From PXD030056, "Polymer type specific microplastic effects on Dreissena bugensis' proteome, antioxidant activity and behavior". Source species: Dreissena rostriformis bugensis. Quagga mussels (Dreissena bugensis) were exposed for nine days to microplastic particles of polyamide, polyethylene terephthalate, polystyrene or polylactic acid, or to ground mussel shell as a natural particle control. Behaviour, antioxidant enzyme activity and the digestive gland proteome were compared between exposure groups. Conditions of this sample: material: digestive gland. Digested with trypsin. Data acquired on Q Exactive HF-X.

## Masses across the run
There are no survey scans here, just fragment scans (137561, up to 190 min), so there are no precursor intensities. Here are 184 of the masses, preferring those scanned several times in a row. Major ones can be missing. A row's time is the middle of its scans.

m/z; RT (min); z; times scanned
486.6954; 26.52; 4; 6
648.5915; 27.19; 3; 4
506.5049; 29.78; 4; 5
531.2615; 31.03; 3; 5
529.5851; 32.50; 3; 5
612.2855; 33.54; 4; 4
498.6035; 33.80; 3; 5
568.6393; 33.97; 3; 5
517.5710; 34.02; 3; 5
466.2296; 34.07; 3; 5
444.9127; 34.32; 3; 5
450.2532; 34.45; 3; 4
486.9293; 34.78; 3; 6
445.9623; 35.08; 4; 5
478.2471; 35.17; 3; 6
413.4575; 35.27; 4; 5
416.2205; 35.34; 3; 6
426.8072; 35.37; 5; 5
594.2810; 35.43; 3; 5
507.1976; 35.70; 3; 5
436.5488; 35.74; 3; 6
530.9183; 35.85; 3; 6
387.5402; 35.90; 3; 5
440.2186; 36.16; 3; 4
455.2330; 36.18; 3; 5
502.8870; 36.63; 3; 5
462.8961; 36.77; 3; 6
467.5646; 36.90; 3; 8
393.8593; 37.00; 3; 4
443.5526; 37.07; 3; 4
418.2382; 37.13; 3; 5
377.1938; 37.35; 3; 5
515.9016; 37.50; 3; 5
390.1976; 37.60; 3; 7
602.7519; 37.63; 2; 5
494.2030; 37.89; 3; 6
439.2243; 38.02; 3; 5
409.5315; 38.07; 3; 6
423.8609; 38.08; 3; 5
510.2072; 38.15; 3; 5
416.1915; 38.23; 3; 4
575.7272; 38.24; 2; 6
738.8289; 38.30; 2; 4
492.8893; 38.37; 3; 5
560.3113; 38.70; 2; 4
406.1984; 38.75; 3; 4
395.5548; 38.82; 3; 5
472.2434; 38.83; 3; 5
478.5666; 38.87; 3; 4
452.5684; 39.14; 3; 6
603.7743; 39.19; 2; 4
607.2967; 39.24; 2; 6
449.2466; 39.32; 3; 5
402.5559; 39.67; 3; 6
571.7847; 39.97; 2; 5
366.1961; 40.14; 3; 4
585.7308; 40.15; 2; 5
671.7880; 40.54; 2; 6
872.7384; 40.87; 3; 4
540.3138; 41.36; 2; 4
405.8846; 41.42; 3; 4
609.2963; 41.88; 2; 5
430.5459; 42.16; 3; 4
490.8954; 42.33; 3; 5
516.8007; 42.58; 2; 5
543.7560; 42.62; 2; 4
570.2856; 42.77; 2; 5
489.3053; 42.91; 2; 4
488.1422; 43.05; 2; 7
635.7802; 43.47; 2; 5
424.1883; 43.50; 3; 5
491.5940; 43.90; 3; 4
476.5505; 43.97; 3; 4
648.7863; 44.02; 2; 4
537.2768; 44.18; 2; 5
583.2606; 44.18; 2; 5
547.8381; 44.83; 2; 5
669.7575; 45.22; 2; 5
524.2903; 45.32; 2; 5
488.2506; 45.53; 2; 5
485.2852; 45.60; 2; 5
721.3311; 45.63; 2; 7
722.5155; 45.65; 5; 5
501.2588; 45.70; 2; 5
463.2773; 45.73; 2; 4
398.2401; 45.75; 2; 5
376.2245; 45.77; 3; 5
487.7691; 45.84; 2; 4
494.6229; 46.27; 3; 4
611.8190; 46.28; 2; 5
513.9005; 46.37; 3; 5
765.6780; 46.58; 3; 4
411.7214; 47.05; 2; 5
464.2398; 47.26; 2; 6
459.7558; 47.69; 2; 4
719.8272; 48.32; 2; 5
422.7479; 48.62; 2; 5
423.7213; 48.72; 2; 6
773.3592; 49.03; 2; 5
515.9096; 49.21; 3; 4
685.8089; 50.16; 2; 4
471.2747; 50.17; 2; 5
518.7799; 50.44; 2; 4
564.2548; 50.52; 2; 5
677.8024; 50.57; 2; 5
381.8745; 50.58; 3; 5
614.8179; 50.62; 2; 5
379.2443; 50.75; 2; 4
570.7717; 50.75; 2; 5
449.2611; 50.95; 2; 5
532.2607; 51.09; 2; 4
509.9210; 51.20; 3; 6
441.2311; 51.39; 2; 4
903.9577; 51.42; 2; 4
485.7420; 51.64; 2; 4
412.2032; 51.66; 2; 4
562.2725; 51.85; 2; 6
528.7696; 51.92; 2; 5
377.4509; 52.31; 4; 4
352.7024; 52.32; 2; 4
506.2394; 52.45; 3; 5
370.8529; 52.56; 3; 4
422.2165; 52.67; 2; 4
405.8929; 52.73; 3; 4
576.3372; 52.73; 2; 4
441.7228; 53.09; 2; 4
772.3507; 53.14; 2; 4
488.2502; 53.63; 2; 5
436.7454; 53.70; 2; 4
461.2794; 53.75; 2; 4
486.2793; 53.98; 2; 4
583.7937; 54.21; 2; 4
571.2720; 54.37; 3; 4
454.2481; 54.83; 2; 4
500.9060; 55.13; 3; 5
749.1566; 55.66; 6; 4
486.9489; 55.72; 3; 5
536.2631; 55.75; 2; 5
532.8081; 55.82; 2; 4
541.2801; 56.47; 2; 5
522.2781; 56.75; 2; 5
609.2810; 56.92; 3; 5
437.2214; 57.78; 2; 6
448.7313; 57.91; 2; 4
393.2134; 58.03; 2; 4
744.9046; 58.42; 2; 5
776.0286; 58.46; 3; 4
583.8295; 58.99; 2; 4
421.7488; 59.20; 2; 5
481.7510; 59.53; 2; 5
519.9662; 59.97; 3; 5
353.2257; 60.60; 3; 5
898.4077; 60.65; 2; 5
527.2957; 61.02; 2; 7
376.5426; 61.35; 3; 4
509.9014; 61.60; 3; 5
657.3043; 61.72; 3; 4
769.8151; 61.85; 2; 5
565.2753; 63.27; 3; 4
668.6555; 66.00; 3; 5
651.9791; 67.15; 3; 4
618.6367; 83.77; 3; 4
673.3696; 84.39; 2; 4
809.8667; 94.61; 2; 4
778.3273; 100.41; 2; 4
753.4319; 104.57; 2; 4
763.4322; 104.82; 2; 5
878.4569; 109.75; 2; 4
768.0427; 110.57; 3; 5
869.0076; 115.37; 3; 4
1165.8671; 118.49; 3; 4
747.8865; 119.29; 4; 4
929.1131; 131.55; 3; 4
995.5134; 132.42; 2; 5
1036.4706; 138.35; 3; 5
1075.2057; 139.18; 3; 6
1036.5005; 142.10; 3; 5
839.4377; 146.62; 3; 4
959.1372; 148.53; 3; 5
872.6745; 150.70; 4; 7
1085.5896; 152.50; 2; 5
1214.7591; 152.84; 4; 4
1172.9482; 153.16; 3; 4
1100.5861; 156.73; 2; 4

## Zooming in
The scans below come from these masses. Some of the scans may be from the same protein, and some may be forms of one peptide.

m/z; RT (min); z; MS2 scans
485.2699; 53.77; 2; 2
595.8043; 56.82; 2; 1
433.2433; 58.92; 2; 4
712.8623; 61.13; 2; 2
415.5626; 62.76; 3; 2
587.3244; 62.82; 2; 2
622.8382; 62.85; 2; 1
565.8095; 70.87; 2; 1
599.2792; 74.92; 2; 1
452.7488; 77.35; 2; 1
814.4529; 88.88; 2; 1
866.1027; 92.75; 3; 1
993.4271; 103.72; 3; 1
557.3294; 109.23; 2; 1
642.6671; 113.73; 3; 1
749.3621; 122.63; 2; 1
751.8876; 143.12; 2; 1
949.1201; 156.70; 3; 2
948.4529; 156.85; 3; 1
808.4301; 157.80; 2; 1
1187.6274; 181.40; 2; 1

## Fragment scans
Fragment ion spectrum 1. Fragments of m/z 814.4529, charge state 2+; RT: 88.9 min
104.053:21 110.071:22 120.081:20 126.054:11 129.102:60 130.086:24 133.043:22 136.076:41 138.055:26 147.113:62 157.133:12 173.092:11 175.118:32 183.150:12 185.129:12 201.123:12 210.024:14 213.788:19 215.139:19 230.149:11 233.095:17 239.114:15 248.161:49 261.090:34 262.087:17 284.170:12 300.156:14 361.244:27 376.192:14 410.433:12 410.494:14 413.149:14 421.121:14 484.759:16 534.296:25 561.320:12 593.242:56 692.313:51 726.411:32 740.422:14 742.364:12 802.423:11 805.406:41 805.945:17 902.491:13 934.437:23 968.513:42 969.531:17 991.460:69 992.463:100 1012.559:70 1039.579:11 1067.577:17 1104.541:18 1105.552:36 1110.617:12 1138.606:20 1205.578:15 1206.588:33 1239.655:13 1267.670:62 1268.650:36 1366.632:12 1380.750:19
Possible sequences:
1. LLDRLDGANVAELTK | 0.99
Source protein: Thioredoxin domain-containing protein (DPMN_067143, A0A9D4BTD9, Dreissena polymorpha)
Fragment assignments: 129.102 = y1-H2O, 130.086 = y1-NH3, 147.113 = y1, 230.149 = y2-H2O, 248.161 = y2, 300.156 = internal-VAE, 361.244 = y3, 484.759 = b9 2+, 534.296 = b10 2+, 561.320 = y5, 726.411 = b6, 805.945 = parent-NH3 2+, 902.491 = y9, 968.513 = b9, 1067.577 = b10, 1110.617 = a11, 1138.606 = b11, 1267.670 = b12, 1380.750 = b13
Probably co-isolated: MEC[+57.0215]TLGEIVGC[+57.0215]GSGR [z=2] - 175.118 = y1, 261.090 = b2, 376.192 = y4, 421.121 = b3, 593.242 = y6, 692.313 = y7, 934.437 = y9, 991.460 = y10, 1104.541 = y11

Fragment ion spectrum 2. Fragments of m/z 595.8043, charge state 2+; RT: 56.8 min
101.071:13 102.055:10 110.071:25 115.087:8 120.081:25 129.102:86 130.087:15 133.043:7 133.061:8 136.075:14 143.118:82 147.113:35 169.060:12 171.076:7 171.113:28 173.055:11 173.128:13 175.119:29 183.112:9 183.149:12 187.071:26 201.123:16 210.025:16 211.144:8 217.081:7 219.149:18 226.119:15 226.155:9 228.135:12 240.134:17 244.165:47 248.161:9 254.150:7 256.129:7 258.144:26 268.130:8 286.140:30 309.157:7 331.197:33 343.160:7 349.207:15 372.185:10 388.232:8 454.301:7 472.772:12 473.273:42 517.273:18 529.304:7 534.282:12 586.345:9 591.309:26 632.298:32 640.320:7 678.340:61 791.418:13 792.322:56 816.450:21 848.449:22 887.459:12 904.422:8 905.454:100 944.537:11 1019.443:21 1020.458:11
Possible sequences:
1. DGIGGLSGGGATTK | 0.99
Source protein: galactosylceramidase (DPMN_165280, A0A9D4IUG5, Dreissena polymorpha)
Fragment assignments: 129.102 = y1-H2O, 130.087 = y1-NH3, 147.113 = y1, 173.055 = b2, 228.135 = internal-GIG, 248.161 = y2, 258.144 = a3, 268.130 = b3-H2O, 286.140 = b3, 331.197 = y3-H2O, 343.160 = b4, 349.207 = y3, 534.282 = y6, 591.309 = y7, 678.340 = y8, 791.418 = y9, 848.449 = y10, 887.459 = y11-H2O, 905.454 = y11

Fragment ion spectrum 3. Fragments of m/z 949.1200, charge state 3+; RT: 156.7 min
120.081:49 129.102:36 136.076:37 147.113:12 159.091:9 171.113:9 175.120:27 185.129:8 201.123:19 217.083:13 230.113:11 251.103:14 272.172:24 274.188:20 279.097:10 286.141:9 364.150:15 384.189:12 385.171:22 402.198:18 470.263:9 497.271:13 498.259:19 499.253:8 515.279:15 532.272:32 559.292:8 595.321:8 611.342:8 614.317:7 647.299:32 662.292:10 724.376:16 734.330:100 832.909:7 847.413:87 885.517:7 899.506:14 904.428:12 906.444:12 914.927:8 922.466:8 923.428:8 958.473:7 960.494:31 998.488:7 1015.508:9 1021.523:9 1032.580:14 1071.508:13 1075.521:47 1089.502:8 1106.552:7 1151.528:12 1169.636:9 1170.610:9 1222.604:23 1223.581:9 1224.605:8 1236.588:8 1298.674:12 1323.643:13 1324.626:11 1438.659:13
Possible sequences:
1. QTVAILN[+0.9840]DTGIDYDTFDILSDEEVR as its M+2 isotope | 0.85
2. other | 0.15
Source protein: Thioredoxin domain-containing protein (DPMN_067143, A0A9D4BTD9, Dreissena polymorpha)
Fragment assignments: 120.081 = F immonium, 136.076 = Y immonium, 171.113 = internal-VA, 175.120 = y1, 185.129 = internal-AI, 201.123 = internal-TV, 217.083 = internal-DT, 230.113 = b2, 251.103 = internal-DY-CO, 274.188 = y2, 279.097 = internal-DY, 286.141 = internal-GID, 364.150 = internal-DTF, 532.272 = y4, 647.299 = y5, 724.376 = b7-NH3, 734.330 = y6, 847.413 = y7, 960.494 = y8, 1075.521 = y9, 1222.604 = y10, 1224.605 = b12-H2O, 1323.643 = y11, 1438.659 = y12

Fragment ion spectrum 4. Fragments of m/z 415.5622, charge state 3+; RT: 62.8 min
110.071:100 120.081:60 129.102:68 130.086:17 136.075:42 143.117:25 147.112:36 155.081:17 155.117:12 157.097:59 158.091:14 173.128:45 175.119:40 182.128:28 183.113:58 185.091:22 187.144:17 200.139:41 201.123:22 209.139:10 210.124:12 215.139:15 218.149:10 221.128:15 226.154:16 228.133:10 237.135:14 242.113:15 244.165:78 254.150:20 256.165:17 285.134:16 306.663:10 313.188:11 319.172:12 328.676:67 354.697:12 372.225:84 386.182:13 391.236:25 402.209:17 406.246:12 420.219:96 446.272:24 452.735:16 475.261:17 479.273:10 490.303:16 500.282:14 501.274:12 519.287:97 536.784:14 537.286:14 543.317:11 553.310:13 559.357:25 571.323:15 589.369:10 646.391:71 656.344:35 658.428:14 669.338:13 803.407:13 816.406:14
Possible sequences:
1. QVLTFHVTSGR | 0.99
Source protein: FAS1 domain-containing protein (DPMN_016405, A0A9D4S6E5, Dreissena polymorpha)
Fragment assignments: 110.071 = H immonium, 120.081 = F immonium, 158.091 = y1-NH3, 175.119 = y1, 200.139 = a2, 210.124 = b2-H2O, 228.133 = b2, 319.172 = y3, 328.676 = y6 2+, 354.697 = b6-H2O 2+, 386.182 = internal-TFH, 402.209 = y7 2+, 420.219 = y4, 452.735 = y8 2+, 501.274 = y5-H2O, 519.287 = y5, 571.323 = b5-H2O, 656.344 = y6, 803.407 = y7

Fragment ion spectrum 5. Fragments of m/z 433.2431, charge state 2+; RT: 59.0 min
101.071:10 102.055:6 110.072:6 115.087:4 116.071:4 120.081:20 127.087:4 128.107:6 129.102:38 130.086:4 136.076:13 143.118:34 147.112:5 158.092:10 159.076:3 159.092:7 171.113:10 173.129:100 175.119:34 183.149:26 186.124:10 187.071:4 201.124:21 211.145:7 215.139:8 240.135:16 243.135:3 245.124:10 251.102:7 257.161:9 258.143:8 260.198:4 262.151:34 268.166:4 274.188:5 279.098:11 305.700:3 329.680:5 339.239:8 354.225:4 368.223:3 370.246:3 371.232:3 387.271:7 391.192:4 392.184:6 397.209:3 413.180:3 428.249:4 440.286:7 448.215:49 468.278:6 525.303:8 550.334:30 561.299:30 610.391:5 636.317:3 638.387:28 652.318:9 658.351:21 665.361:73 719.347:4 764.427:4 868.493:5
Possible sequences:
1. TVDYIVR | 0.99
Source protein: galactosylceramidase (DPMN_165280, A0A9D4IUG5, Dreissena polymorpha)
Fragment assignments: 136.076 = Y immonium, 158.092 = y1-NH3, 173.129 = a2, 175.119 = y1, 201.124 = b2, 257.161 = y2-NH3, 274.188 = y2, 370.246 = y3-NH3, 387.271 = y3, 392.184 = internal-DYI, 550.334 = y4, 665.361 = y5, 764.427 = y6
Probably co-isolated: GLEKPIPLGESR [z=3] - 171.113 = b2, 262.151 = y2, 391.192 = y3, 428.249 = b4, 448.215 = y4, 525.303 = b5, 561.299 = y5, 638.387 = b6, 658.351 = y6, 868.493 = y8

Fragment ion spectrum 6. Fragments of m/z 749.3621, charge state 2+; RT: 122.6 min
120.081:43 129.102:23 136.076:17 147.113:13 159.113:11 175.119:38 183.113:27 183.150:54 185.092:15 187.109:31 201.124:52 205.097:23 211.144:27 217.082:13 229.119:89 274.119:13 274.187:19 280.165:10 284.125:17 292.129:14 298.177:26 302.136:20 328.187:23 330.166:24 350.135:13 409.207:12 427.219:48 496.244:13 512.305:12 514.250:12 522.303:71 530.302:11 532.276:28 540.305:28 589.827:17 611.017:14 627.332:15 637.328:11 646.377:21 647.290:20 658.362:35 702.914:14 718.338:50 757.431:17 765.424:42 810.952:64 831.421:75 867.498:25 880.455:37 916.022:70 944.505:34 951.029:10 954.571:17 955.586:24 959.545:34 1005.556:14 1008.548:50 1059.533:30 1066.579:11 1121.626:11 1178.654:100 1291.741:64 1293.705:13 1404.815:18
Possible sequences:
1. FGSFDILADEEVR | 0.99
Source protein: Thioredoxin domain-containing protein (DPMN_067143, A0A9D4BTD9, Dreissena polymorpha)
Fragment assignments: 120.081 = F immonium, 175.119 = y1, 205.097 = b2, 274.119 = b3-H2O, 274.187 = y2, 292.129 = b3, 350.135 = internal-SFD, 532.276 = y4, 718.338 = y6, 831.421 = y7, 944.505 = y8, 1059.533 = y9
Probably co-isolated: LDVSPISEIIGIKDKDTFVR [z=3] - 229.119 = b2, 328.187 = b3, 522.303 = y4, 637.328 = y5, 765.424 = y6, 880.455 = y7, 1008.548 = y8, 1121.626 = y9, 1178.654 = y10, 1291.741 = y11, 1404.815 = y12

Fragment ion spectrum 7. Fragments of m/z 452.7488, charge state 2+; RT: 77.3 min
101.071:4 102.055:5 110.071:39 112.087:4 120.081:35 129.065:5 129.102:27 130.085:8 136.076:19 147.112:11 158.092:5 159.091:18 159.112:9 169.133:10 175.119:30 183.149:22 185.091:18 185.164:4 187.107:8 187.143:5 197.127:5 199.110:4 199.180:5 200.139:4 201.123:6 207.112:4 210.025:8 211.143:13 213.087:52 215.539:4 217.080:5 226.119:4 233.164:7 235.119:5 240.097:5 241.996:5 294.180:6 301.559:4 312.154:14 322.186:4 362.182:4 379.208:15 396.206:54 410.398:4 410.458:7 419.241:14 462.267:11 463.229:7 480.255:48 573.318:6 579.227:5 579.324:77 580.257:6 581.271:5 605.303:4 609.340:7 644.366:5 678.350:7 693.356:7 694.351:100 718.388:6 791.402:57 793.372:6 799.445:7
Possible sequences:
1. IPDVTGFR | 0.99
Source protein: Thioredoxin domain-containing protein (DPMN_067143, A0A9D4BTD9, Dreissena polymorpha)
Fragment assignments: 112.087 = R-NH3 immonium, 120.081 = F immonium, 158.092 = y1-NH3, 175.119 = y1, 183.149 = a2, 185.091 = internal-PD-CO, 201.123 = internal-VT, 211.143 = b2, 213.087 = internal-PD, 312.154 = internal-PDV, 322.186 = y2, 362.182 = y3-NH3, 379.208 = y3, 396.206 = y7 2+, 463.229 = y4-NH3, 480.255 = y4, 579.324 = y5, 694.351 = y6, 791.402 = y7

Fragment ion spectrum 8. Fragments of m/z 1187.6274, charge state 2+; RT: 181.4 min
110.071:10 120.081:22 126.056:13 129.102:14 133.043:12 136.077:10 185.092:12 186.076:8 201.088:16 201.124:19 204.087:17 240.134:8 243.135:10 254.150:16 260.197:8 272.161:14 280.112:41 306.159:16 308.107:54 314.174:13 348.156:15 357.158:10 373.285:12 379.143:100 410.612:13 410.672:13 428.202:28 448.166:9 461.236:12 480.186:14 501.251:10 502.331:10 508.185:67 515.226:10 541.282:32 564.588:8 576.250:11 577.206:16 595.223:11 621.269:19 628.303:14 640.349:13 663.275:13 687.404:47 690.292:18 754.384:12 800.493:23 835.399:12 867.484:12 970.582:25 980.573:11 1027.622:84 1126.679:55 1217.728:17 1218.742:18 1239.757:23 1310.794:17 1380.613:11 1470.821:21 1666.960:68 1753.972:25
Possible sequences:
1. C[+57.0215]FAELSPVC[+71.0371]AVVGGILGQEIIK | 0.70
2. other | 0.30
Source protein: SUMO-activating enzyme subunit 1 (DPMN_086558, A0A9D4KSJ2, Dreissena polymorpha), if the peptide is right
Fragment assignments: 120.081 = F immonium, 129.102 = y1-H2O, 133.043 = a1, 185.092 = internal-SP, 201.088 = internal-AE, 201.124 = internal-LS, 243.135 = internal-EL, 260.197 = y2, 280.112 = a2, 308.107 = b2, 314.174 = internal-AEL, 348.156 = internal-FAE, 373.285 = y3, 379.143 = b3, 502.331 = y4, 508.185 = b4, 541.282 = internal-PVC[+71.0371]AV, 621.269 = b5, 640.349 = internal-PVC[+71.0371]AVV, 687.404 = y6, 690.292 = b6-H2O, 800.493 = y7, 970.582 = y9, 1027.622 = y10, 1126.679 = y11, 1470.821 = y14, 1666.960 = y16, 1753.972 = y17

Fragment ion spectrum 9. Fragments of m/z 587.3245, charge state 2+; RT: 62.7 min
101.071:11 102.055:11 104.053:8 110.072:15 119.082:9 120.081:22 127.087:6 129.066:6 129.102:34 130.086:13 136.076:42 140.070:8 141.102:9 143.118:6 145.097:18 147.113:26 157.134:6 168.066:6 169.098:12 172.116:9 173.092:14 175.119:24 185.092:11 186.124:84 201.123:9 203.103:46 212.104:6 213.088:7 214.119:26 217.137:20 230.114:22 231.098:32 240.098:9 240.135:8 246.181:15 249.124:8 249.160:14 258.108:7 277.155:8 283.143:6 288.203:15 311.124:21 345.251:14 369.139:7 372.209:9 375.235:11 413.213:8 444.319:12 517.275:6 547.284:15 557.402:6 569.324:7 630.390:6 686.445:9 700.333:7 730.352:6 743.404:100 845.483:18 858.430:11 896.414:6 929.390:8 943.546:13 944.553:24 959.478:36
Possible sequences:
1. TEEQEIVVVK | 0.99
Source protein: SUMO-activating enzyme subunit 1 (DPMN_086558, A0A9D4KSJ2, Dreissena polymorpha)
Fragment assignments: 101.071 = Q immonium, 102.055 = E immonium, 129.102 = y1-H2O, 130.086 = y1-NH3, 147.113 = y1, 203.103 = a2, 213.088 = b2-H2O, 231.098 = b2, 246.181 = y2, 345.251 = y3, 444.319 = y4, 557.402 = y5, 686.445 = y6, 943.546 = y8
Probably co-isolated: NVTDPVGDVTR [z=2] - 175.119 = y1, 214.119 = b2, 375.235 = y3, 547.284 = y5, 743.404 = y7, 858.430 = y8, 959.478 = y9

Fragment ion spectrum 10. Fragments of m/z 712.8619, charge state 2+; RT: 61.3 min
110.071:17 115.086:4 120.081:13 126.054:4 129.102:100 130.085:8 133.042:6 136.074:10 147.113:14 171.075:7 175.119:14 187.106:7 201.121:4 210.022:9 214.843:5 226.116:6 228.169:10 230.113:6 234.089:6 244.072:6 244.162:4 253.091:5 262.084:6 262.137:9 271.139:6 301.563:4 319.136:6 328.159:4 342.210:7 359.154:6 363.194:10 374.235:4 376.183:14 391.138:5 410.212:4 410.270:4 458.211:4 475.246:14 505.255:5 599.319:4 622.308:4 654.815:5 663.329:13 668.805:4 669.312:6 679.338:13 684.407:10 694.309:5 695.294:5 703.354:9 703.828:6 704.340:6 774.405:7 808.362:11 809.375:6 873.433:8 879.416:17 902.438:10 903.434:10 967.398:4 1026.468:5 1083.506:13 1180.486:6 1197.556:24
Possible sequences:
1. VKNGFAEGFVNDK | 0.99
Source protein: galactosylceramidase (DPMN_165280, A0A9D4IUG5, Dreissena polymorpha)
Fragment assignments: 120.081 = F immonium, 129.102 = y1-H2O, 130.085 = y1-NH3, 147.113 = y1, 228.169 = b2, 262.137 = y2, 319.136 = internal-NGF, 342.210 = b3, 359.154 = y3-NH3, 376.183 = y3, 475.246 = y4, 599.319 = b6-H2O, 622.308 = y5, 654.815 = y12-NH3 2+, 663.329 = y12 2+, 679.338 = y6, 704.340 = parent-NH3 2+, 879.416 = y8, 1026.468 = y9, 1083.506 = y10, 1197.556 = y11

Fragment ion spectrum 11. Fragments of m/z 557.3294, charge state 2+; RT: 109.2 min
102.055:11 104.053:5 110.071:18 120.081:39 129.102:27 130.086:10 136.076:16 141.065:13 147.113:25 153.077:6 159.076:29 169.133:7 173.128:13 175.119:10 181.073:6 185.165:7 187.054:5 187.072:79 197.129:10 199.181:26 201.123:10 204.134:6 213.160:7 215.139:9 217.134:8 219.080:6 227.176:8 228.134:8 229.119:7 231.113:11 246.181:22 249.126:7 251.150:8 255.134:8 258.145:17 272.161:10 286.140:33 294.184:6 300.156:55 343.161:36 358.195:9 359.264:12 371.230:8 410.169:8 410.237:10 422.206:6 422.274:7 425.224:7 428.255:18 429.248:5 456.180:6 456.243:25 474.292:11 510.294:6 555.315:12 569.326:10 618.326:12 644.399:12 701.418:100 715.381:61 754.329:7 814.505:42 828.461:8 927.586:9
Possible sequences:
1. GELLGGLDIVK | 0.99
Source protein: Thioredoxin domain-containing protein (DPMN_067143, A0A9D4BTD9, Dreissena polymorpha)
Fragment assignments: 102.055 = E immonium, 129.102 = y1-H2O, 130.086 = y1-NH3, 147.113 = y1, 159.076 = a2, 187.072 = b2, 228.134 = internal-LGG, 246.181 = y2, 272.161 = a3, 286.140 = internal-GLD, 300.156 = b3, 343.161 = internal-GGLD, 359.264 = y3, 474.292 = y4, 644.399 = y6, 701.418 = y7, 814.505 = y8, 927.586 = y9

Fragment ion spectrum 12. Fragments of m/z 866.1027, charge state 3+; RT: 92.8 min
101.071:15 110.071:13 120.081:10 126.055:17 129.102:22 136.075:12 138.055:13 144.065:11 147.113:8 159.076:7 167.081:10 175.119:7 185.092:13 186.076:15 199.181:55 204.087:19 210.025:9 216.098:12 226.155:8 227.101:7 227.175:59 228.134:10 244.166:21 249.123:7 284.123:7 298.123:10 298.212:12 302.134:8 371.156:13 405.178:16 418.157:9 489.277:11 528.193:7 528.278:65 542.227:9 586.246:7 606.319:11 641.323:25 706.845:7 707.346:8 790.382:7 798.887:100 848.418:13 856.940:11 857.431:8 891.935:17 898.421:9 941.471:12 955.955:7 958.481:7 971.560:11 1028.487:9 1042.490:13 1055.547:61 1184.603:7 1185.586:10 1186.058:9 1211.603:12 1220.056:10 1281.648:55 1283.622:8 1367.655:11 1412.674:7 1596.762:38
Possible sequences:
1. LLASQSDVSVPSMPEPPKEDLNSR | 0.99
Source protein: Thioredoxin domain-containing protein (DPMN_067143, A0A9D4BTD9, Dreissena polymorpha)
Fragment assignments: 101.071 = Q immonium, 159.076 = internal-AS, 167.081 = internal-PS-H2O, 175.119 = y1, 185.092 = internal-PS, 199.181 = a2, 216.098 = internal-SQ, 226.155 = internal-PK, 227.101 = internal-PE, 227.175 = b2, 228.134 = internal-LN, 284.123 = internal-SDV-H2O, 298.212 = b3, 302.134 = internal-SDV, 418.157 = internal-SQSD, 489.277 = y4, 528.278 = y9 2+, 542.227 = internal-PSMPE, 641.323 = y11 2+, 706.845 = y12 2+, 707.346 = y12 2+ M+1, 790.382 = y14-NH3 2+, 798.887 = y14 2+, 848.418 = y15 2+, 891.935 = y16 2+, 941.471 = y17 2+, 958.481 = y8, 1042.490 = y19 2+, 1055.547 = y9, 1184.603 = b12, 1211.603 = b23 2+, 1281.648 = y11, 1412.674 = y12, 1596.762 = y14

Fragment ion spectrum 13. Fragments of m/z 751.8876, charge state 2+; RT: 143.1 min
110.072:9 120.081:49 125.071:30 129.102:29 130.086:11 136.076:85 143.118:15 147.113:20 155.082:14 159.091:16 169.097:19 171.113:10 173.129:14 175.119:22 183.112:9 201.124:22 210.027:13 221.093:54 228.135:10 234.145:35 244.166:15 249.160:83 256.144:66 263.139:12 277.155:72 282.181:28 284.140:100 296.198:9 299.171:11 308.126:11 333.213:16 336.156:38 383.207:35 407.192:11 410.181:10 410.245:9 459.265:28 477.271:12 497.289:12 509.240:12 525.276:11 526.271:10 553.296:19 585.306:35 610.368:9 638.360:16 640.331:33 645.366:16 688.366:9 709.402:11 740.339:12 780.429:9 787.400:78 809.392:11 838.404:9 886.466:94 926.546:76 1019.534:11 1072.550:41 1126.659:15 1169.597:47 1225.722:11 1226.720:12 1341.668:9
Possible sequences:
1. YGLPWVFSGYVSK | 0.99
Source protein: galactosylceramidase (DPMN_165280, A0A9D4IUG5, Dreissena polymorpha)
Fragment assignments: 120.081 = F immonium, 129.102 = y1-H2O, 130.086 = y1-NH3, 136.076 = Y immonium, 147.113 = y1, 159.091 = W immonium, 221.093 = b2, 234.145 = y2, 308.126 = internal-SGY, 333.213 = y3, 383.207 = internal-PWV, 407.192 = internal-SGYV, 553.296 = y5, 585.306 = y10 2+, 640.331 = y6, 787.400 = y7, 886.466 = y8, 1072.550 = y9, 1169.597 = y10

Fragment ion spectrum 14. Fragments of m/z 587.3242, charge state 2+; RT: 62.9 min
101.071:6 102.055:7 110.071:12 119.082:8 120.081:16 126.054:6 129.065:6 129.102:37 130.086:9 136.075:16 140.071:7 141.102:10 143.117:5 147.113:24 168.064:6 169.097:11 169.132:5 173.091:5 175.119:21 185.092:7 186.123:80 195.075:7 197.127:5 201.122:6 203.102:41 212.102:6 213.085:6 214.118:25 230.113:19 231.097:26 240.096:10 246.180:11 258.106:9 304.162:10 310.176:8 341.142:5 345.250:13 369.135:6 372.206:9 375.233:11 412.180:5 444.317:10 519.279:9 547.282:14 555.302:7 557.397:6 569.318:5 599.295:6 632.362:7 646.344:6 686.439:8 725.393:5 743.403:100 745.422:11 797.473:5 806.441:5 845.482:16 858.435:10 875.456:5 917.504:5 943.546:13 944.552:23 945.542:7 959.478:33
Same precursor as scan 9 and at about the same time. Shared peaks include that scan's b2, y1, y2, y3, y4, y5, y6 and y8.
Possible sequences:
1. TEEQEIVVVK | 0.99
Source protein: SUMO-activating enzyme subunit 1 (DPMN_086558, A0A9D4KSJ2, Dreissena polymorpha)
Fragment assignments: 101.071 = Q immonium, 102.055 = E immonium, 129.102 = y1-H2O, 130.086 = y1-NH3, 147.113 = y1, 203.102 = a2, 213.085 = b2-H2O, 231.097 = b2, 246.180 = y2, 345.250 = y3, 444.317 = y4, 557.397 = y5, 686.439 = y6, 797.473 = y7-NH3, 943.546 = y8
Probably co-isolated: NVTDPVGDVTR [z=2] - 175.119 = y1, 214.118 = b2, 375.233 = y3, 547.282 = y5, 743.403 = y7, 858.435 = y8, 959.478 = y9

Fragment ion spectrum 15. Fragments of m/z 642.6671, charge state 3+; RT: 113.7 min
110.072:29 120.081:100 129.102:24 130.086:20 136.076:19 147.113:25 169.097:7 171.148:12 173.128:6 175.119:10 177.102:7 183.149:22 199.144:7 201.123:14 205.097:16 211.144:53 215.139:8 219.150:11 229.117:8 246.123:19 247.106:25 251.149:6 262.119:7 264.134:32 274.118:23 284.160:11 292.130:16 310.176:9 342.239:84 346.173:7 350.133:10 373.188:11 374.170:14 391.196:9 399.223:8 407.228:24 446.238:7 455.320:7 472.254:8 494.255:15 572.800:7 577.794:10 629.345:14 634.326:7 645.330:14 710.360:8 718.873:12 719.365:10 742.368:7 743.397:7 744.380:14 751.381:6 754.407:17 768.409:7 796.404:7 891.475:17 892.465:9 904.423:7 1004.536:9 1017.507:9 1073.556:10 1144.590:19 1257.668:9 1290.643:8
Possible sequences:
1. FGSFDILADEEVRQGLK as its M+2 isotope | 0.90
Source protein: Thioredoxin domain-containing protein (DPMN_067143, A0A9D4BTD9, Dreissena polymorpha)
Fragment assignments: 120.081 = F immonium, 129.102 = y1-H2O, 130.086 = y1-NH3, 147.113 = y1, 177.102 = a2, 205.097 = b2, 264.134 = a3, 274.118 = b3-H2O, 292.130 = b3, 350.133 = internal-SFD, 572.800 = y10 2+, 629.345 = y11 2+, 743.397 = y13 2+, 1073.556 = y9, 1144.590 = y10, 1257.668 = y11

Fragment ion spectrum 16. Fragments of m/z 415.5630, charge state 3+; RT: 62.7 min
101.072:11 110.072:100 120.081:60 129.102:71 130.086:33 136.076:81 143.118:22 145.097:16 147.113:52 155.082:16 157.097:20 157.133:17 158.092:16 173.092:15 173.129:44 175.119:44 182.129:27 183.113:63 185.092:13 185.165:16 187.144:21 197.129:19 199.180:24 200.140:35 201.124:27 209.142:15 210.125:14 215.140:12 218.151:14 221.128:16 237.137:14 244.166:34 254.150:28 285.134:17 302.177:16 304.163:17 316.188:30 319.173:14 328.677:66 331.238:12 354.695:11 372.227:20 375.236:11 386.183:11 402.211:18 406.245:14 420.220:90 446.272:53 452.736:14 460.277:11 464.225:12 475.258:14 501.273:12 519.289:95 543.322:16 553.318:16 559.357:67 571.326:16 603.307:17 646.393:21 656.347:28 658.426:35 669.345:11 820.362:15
The same precursor as scan 4 and at about the same time. Recurring here: that scan's y1, y3, y4, y5, y6, y6 2+, y7 2+ and y8 2+.
Possible sequences:
1. QVLTFHVTSGR | 0.99
Source protein: FAS1 domain-containing protein (DPMN_016405, A0A9D4S6E5, Dreissena polymorpha)
Fragment assignments: 101.072 = a1, 110.072 = H immonium, 120.081 = F immonium, 158.092 = y1-NH3, 175.119 = y1, 200.140 = a2, 210.125 = b2-H2O, 319.173 = y3, 328.677 = y6 2+, 354.695 = b6-H2O 2+, 386.183 = internal-TFH, 402.211 = y7 2+, 420.220 = y4, 452.736 = y8 2+, 501.273 = y5-H2O, 519.289 = y5, 571.326 = b5-H2O, 656.347 = y6

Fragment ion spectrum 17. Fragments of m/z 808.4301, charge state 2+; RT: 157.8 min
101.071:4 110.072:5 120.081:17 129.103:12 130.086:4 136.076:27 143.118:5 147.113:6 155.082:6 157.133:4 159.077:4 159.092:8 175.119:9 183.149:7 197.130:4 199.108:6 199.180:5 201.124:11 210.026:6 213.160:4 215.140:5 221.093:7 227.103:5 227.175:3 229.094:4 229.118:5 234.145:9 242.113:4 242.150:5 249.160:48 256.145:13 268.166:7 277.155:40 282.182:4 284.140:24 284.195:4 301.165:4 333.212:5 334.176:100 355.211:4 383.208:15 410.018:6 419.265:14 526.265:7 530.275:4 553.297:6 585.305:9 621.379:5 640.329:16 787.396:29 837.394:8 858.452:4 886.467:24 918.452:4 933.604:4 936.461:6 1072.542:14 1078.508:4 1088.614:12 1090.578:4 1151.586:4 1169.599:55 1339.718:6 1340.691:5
Against scan 13, this peptide measures about 113.09 Da heavier. The peaks in common include that scan's y3, y5, y6, y7, y8, y9, y10 and y10 2+. Shifted by that mass: that scan's b2 to 334.176 (b3 here).
Possible sequences:
1. LYGLPWVFSGYVSK | 0.99
Source protein: galactosylceramidase (DPMN_165280, A0A9D4IUG5, Dreissena polymorpha)
Fragment assignments: 120.081 = F immonium, 129.103 = y1-H2O, 130.086 = y1-NH3, 136.076 = Y immonium, 147.113 = y1, 159.092 = W immonium, 221.093 = internal-YG, 234.145 = y2, 249.160 = a2, 256.145 = internal-PW-CO, 268.166 = internal-GLP, 277.155 = b2, 284.140 = internal-PW, 333.212 = y3, 334.176 = b3, 383.208 = internal-PWV, 530.275 = internal-PWVF, 553.297 = y5, 585.305 = y10 2+, 640.329 = y6, 787.396 = y7, 886.467 = y8, 1072.542 = y9, 1151.586 = y10-H2O, 1169.599 = y10

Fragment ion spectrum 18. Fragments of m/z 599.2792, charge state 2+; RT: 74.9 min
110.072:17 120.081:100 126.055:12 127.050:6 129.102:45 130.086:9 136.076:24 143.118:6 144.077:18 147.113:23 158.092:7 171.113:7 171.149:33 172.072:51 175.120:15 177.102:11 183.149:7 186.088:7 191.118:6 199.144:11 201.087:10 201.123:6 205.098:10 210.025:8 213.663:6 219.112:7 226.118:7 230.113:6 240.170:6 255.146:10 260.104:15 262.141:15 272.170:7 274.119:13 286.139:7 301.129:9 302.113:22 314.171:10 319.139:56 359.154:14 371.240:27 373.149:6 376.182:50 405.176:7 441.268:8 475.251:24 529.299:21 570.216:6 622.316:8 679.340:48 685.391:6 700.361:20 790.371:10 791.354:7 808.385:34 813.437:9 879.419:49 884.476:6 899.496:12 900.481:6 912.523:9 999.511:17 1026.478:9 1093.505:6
Compared with scan 10, the neutral mass is about 227.17 Da lighter. Recurring here: scan 10's y1, y2, y3, y4, y5, y6, y8 and y9.
Possible sequences:
1. NGFAEGFVNDK | 0.99
Source protein: galactosylceramidase (DPMN_165280, A0A9D4IUG5, Dreissena polymorpha)
Fragment assignments: 120.081 = F immonium, 129.102 = y1-H2O, 130.086 = y1-NH3, 144.077 = a2, 147.113 = y1, 172.072 = b2, 177.102 = internal-GF-CO, 191.118 = internal-FA-CO, 201.087 = internal-AE, 205.098 = internal-GF, 219.112 = internal-FA, 262.141 = y2, 301.129 = b3-H2O, 302.113 = b3-NH3, 319.139 = b3, 359.154 = y3-NH3, 373.149 = b4-NH3, 376.182 = y3, 405.176 = internal-GFAE, 475.251 = y4, 622.316 = y5, 679.340 = y6, 790.371 = y7-H2O, 791.354 = y7-NH3, 808.385 = y7, 879.419 = y8, 1026.478 = y9

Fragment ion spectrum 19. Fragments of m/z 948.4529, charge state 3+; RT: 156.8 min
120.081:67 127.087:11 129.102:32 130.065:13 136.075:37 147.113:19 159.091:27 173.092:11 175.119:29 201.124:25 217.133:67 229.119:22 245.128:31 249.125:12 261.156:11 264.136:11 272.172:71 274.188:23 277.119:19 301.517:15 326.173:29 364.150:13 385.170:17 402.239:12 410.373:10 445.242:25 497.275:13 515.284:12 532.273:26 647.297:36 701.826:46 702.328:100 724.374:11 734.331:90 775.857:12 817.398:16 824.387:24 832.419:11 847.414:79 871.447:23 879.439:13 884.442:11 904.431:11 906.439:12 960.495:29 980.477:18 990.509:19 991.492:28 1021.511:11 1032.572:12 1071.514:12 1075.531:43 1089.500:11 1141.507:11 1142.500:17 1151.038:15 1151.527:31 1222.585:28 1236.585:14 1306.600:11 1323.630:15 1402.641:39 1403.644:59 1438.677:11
Possible sequences:
1. QTVAILN[+0.9840]DTGIDYDTFDILSDEEVR | 0.80
2. other | 0.20
Source protein: Thioredoxin domain-containing protein (DPMN_067143, A0A9D4BTD9, Dreissena polymorpha), if the peptide is right
Fragment assignments: 120.081 = F immonium, 136.075 = Y immonium, 175.119 = y1, 274.188 = y2, 364.150 = internal-DTF, 532.273 = y4, 647.297 = y5, 724.374 = b7-NH3, 734.331 = y6, 847.414 = y7, 960.495 = y8, 1075.531 = y9, 1222.585 = y10, 1306.600 = y11-NH3, 1323.630 = y11, 1438.677 = y12

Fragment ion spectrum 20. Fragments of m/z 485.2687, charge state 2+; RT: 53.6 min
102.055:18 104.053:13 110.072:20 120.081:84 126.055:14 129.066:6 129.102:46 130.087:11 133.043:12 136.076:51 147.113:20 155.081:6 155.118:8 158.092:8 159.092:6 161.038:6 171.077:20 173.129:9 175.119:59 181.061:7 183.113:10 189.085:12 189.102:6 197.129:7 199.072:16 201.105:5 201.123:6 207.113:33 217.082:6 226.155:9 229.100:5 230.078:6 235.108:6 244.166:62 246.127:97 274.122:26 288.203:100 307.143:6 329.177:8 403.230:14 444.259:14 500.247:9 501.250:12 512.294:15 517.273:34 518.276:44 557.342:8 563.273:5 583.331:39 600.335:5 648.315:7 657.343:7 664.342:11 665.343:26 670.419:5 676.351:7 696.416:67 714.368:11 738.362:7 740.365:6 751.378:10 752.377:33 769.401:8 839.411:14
Possible sequences:
1. GVRRNDPR | 0.40
2. IC[+57.0215]LHAISR | 0.05
3. other | 0.55
Different peptides fit this precursor.
Source protein: HAT C-terminal dimerisation domain-containing protein (DPMN_110757, A0A9D4KD64, Dreissena polymorpha), if the peptide is right
Fragment assignments (top candidate): 129.102 = a2, 158.092 = y1-NH3, 175.119 = y1, 329.177 = y5 2+, 501.250 = y4, 583.331 = b5, 657.343 = y5

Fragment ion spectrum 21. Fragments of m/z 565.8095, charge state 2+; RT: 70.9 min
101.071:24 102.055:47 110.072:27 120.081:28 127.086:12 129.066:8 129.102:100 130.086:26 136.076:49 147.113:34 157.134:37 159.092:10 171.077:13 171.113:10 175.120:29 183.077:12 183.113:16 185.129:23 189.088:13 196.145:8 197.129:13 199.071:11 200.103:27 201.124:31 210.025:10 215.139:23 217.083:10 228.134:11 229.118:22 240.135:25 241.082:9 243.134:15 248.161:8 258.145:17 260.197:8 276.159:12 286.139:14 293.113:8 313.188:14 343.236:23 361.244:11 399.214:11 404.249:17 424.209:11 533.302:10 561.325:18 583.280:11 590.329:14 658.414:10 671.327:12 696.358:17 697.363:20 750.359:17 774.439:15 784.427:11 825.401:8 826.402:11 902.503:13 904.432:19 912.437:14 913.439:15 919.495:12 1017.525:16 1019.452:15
Compared with scan 1, this peptide measures about 497.29 Da lighter. Shared peaks include that scan's y1, y2, y3, y5 and y9. Moved by the same mass: scan 1's b6 to 229.118 (b2 here).
Possible sequences:
1. LDGANVAELTK | 0.90
Source protein: Thioredoxin domain-containing protein (DPMN_067143, A0A9D4BTD9, Dreissena polymorpha)
Fragment assignments: 102.055 = E immonium, 129.102 = y1-H2O, 130.086 = y1-NH3, 147.113 = y1, 201.124 = a2, 229.118 = b2, 248.161 = y2, 258.145 = a3, 286.139 = b3, 343.236 = y3-H2O, 361.244 = y3, 561.325 = y5, 774.439 = y7, 902.503 = y9, 1017.525 = y10

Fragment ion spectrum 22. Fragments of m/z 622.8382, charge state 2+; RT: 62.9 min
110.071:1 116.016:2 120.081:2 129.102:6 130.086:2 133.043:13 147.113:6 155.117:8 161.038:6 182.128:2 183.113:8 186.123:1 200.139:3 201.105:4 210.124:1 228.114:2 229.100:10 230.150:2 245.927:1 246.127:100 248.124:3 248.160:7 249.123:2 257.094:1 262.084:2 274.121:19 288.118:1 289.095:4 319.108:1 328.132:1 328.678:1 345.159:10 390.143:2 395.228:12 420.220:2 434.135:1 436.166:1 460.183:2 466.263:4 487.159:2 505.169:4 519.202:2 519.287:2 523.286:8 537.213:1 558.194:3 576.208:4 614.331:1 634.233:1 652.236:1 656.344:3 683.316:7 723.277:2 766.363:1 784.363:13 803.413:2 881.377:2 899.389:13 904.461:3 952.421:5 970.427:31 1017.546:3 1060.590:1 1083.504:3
The same neutral mass as scan 4, at another charge and at about the same time. The peaks in common include that scan's y4, y5, y6, y6 2+ and y7.
Possible sequences:
1. QVLTFHVTSGR | 0.90
Source protein: FAS1 domain-containing protein (DPMN_016405, A0A9D4S6E5, Dreissena polymorpha)
Fragment assignments: 110.071 = H immonium, 120.081 = F immonium, 200.139 = a2, 210.124 = b2-H2O, 328.678 = y6 2+, 420.220 = y4, 519.287 = y5, 614.331 = parent-NH3 2+, 656.344 = y6, 803.413 = y7, 904.461 = y8, 1017.546 = y9
Probably co-isolated: C[+57.0215]LADTC[+57.0215]GAFTK [z=2] - 147.113 = y1, 248.160 = y2, 274.121 = b2, 345.159 = b3, 395.228 = y3, 460.183 = b4, 466.263 = y4, 523.286 = y5, 683.316 = y6, 784.363 = y7, 899.389 = y8, 970.427 = y9, 1083.504 = y10

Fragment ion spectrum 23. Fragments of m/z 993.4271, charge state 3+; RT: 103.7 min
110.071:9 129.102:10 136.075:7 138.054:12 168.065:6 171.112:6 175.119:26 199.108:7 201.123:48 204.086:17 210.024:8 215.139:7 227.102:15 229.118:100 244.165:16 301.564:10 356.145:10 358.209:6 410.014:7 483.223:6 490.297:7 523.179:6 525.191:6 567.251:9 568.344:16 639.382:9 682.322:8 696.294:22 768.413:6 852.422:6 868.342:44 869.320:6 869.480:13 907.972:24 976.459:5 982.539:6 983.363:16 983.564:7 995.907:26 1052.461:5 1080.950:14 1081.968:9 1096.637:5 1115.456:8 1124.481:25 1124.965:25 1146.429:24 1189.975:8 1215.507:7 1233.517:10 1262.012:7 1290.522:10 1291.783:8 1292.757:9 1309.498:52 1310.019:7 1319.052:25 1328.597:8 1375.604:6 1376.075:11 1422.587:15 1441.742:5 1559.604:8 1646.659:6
Possible sequences:
1. VEIGGGSMSGIGSEASHIYYDGDENYDR | 0.99
Source protein: galactosylceramidase (DPMN_165280, A0A9D4IUG5, Dreissena polymorpha)
Fragment assignments: 110.071 = H immonium, 136.075 = Y immonium, 171.112 = internal-IG, 175.119 = y1, 201.123 = a2, 229.118 = b2, 567.251 = y4, 696.294 = y5, 868.342 = y7, 983.363 = y8, 995.907 = y17 2+, 1052.461 = y18 2+, 1080.950 = y19 2+, 1115.456 = y20-H2O 2+, 1124.481 = y20 2+, 1146.429 = y9, 1189.975 = y21 2+, 1233.517 = y22 2+, 1262.012 = y23 2+, 1290.522 = y24 2+, 1309.498 = y10, 1310.019 = y25-H2O 2+, 1319.052 = y25 2+, 1375.604 = y26 2+, 1422.587 = y11, 1646.659 = y13

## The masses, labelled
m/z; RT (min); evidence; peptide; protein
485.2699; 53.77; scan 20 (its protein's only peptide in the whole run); GVRRNDPR (only a guess); HAT C-terminal dimerisation domain-containing protein (A0A9D4KD64), if the peptide is right (rests on one peptide)
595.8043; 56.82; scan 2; DGIGGLSGGGATTK; galactosylceramidase (A0A9D4IUG5)
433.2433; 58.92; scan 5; TVDYIVR; galactosylceramidase (A0A9D4IUG5)
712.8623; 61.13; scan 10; VKNGFAEGFVNDK; galactosylceramidase (A0A9D4IUG5)
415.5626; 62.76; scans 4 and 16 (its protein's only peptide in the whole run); QVLTFHVTSGR; FAS1 domain-containing protein (A0A9D4S6E5) (rests on one peptide)
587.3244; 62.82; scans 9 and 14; TEEQEIVVVK; SUMO-activating enzyme subunit 1 (A0A9D4KSJ2)
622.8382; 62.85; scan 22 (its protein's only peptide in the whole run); QVLTFHVTSGR; FAS1 domain-containing protein (A0A9D4S6E5) (rests on one peptide)
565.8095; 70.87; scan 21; LDGANVAELTK; Thioredoxin domain-containing protein (A0A9D4BTD9)
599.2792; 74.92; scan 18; NGFAEGFVNDK; galactosylceramidase (A0A9D4IUG5)
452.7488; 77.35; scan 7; IPDVTGFR; Thioredoxin domain-containing protein (A0A9D4BTD9)
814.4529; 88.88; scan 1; LLDRLDGANVAELTK; Thioredoxin domain-containing protein (A0A9D4BTD9)
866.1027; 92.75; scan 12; LLASQSDVSVPSMPEPPKEDLNSR; Thioredoxin domain-containing protein (A0A9D4BTD9)
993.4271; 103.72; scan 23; VEIGGGSMSGIGSEASHIYYDGDENYDR; galactosylceramidase (A0A9D4IUG5)
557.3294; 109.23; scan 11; GELLGGLDIVK; Thioredoxin domain-containing protein (A0A9D4BTD9)
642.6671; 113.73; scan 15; FGSFDILADEEVRQGLK as its M+2 isotope; Thioredoxin domain-containing protein (A0A9D4BTD9)
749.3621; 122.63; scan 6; FGSFDILADEEVR; Thioredoxin domain-containing protein (A0A9D4BTD9)
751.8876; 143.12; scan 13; YGLPWVFSGYVSK; galactosylceramidase (A0A9D4IUG5)
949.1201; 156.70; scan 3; QTVAILN[+0.9840]DTGIDYDTFDILSDEEVR as its M+2 isotope; Thioredoxin domain-containing protein (A0A9D4BTD9)
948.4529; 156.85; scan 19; QTVAILN[+0.9840]DTGIDYDTFDILSDEEVR (uncertain); Thioredoxin domain-containing protein (A0A9D4BTD9), if the peptide is right
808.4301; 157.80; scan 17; LYGLPWVFSGYVSK; galactosylceramidase (A0A9D4IUG5)
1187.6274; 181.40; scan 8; C[+57.0215]FAELSPVC[+71.0371]AVVGGILGQEIIK (uncertain); SUMO-activating enzyme subunit 1 (A0A9D4KSJ2), if the peptide is right

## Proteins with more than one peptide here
- Scans 1, 3, 6, 7, 11, 12, 15 and 21: 8 peptides of Thioredoxin domain-containing protein (DPMN_067143, A0A9D4BTD9, Dreissena polymorpha). These scans cover residues 7-14, 88-102, 106-129, 169-185, 200-210 and 259-283 of its 328 residues. Scan 19 may belong here too.
- Scans 2, 5, 10, 13, 17, 18 and 23: 7 peptides of galactosylceramidase (DPMN_165280, A0A9D4IUG5, Dreissena polymorpha). These scans cover residues 31-44, 75-102, 121-134, 147-153 and 624-636 of its 672 residues.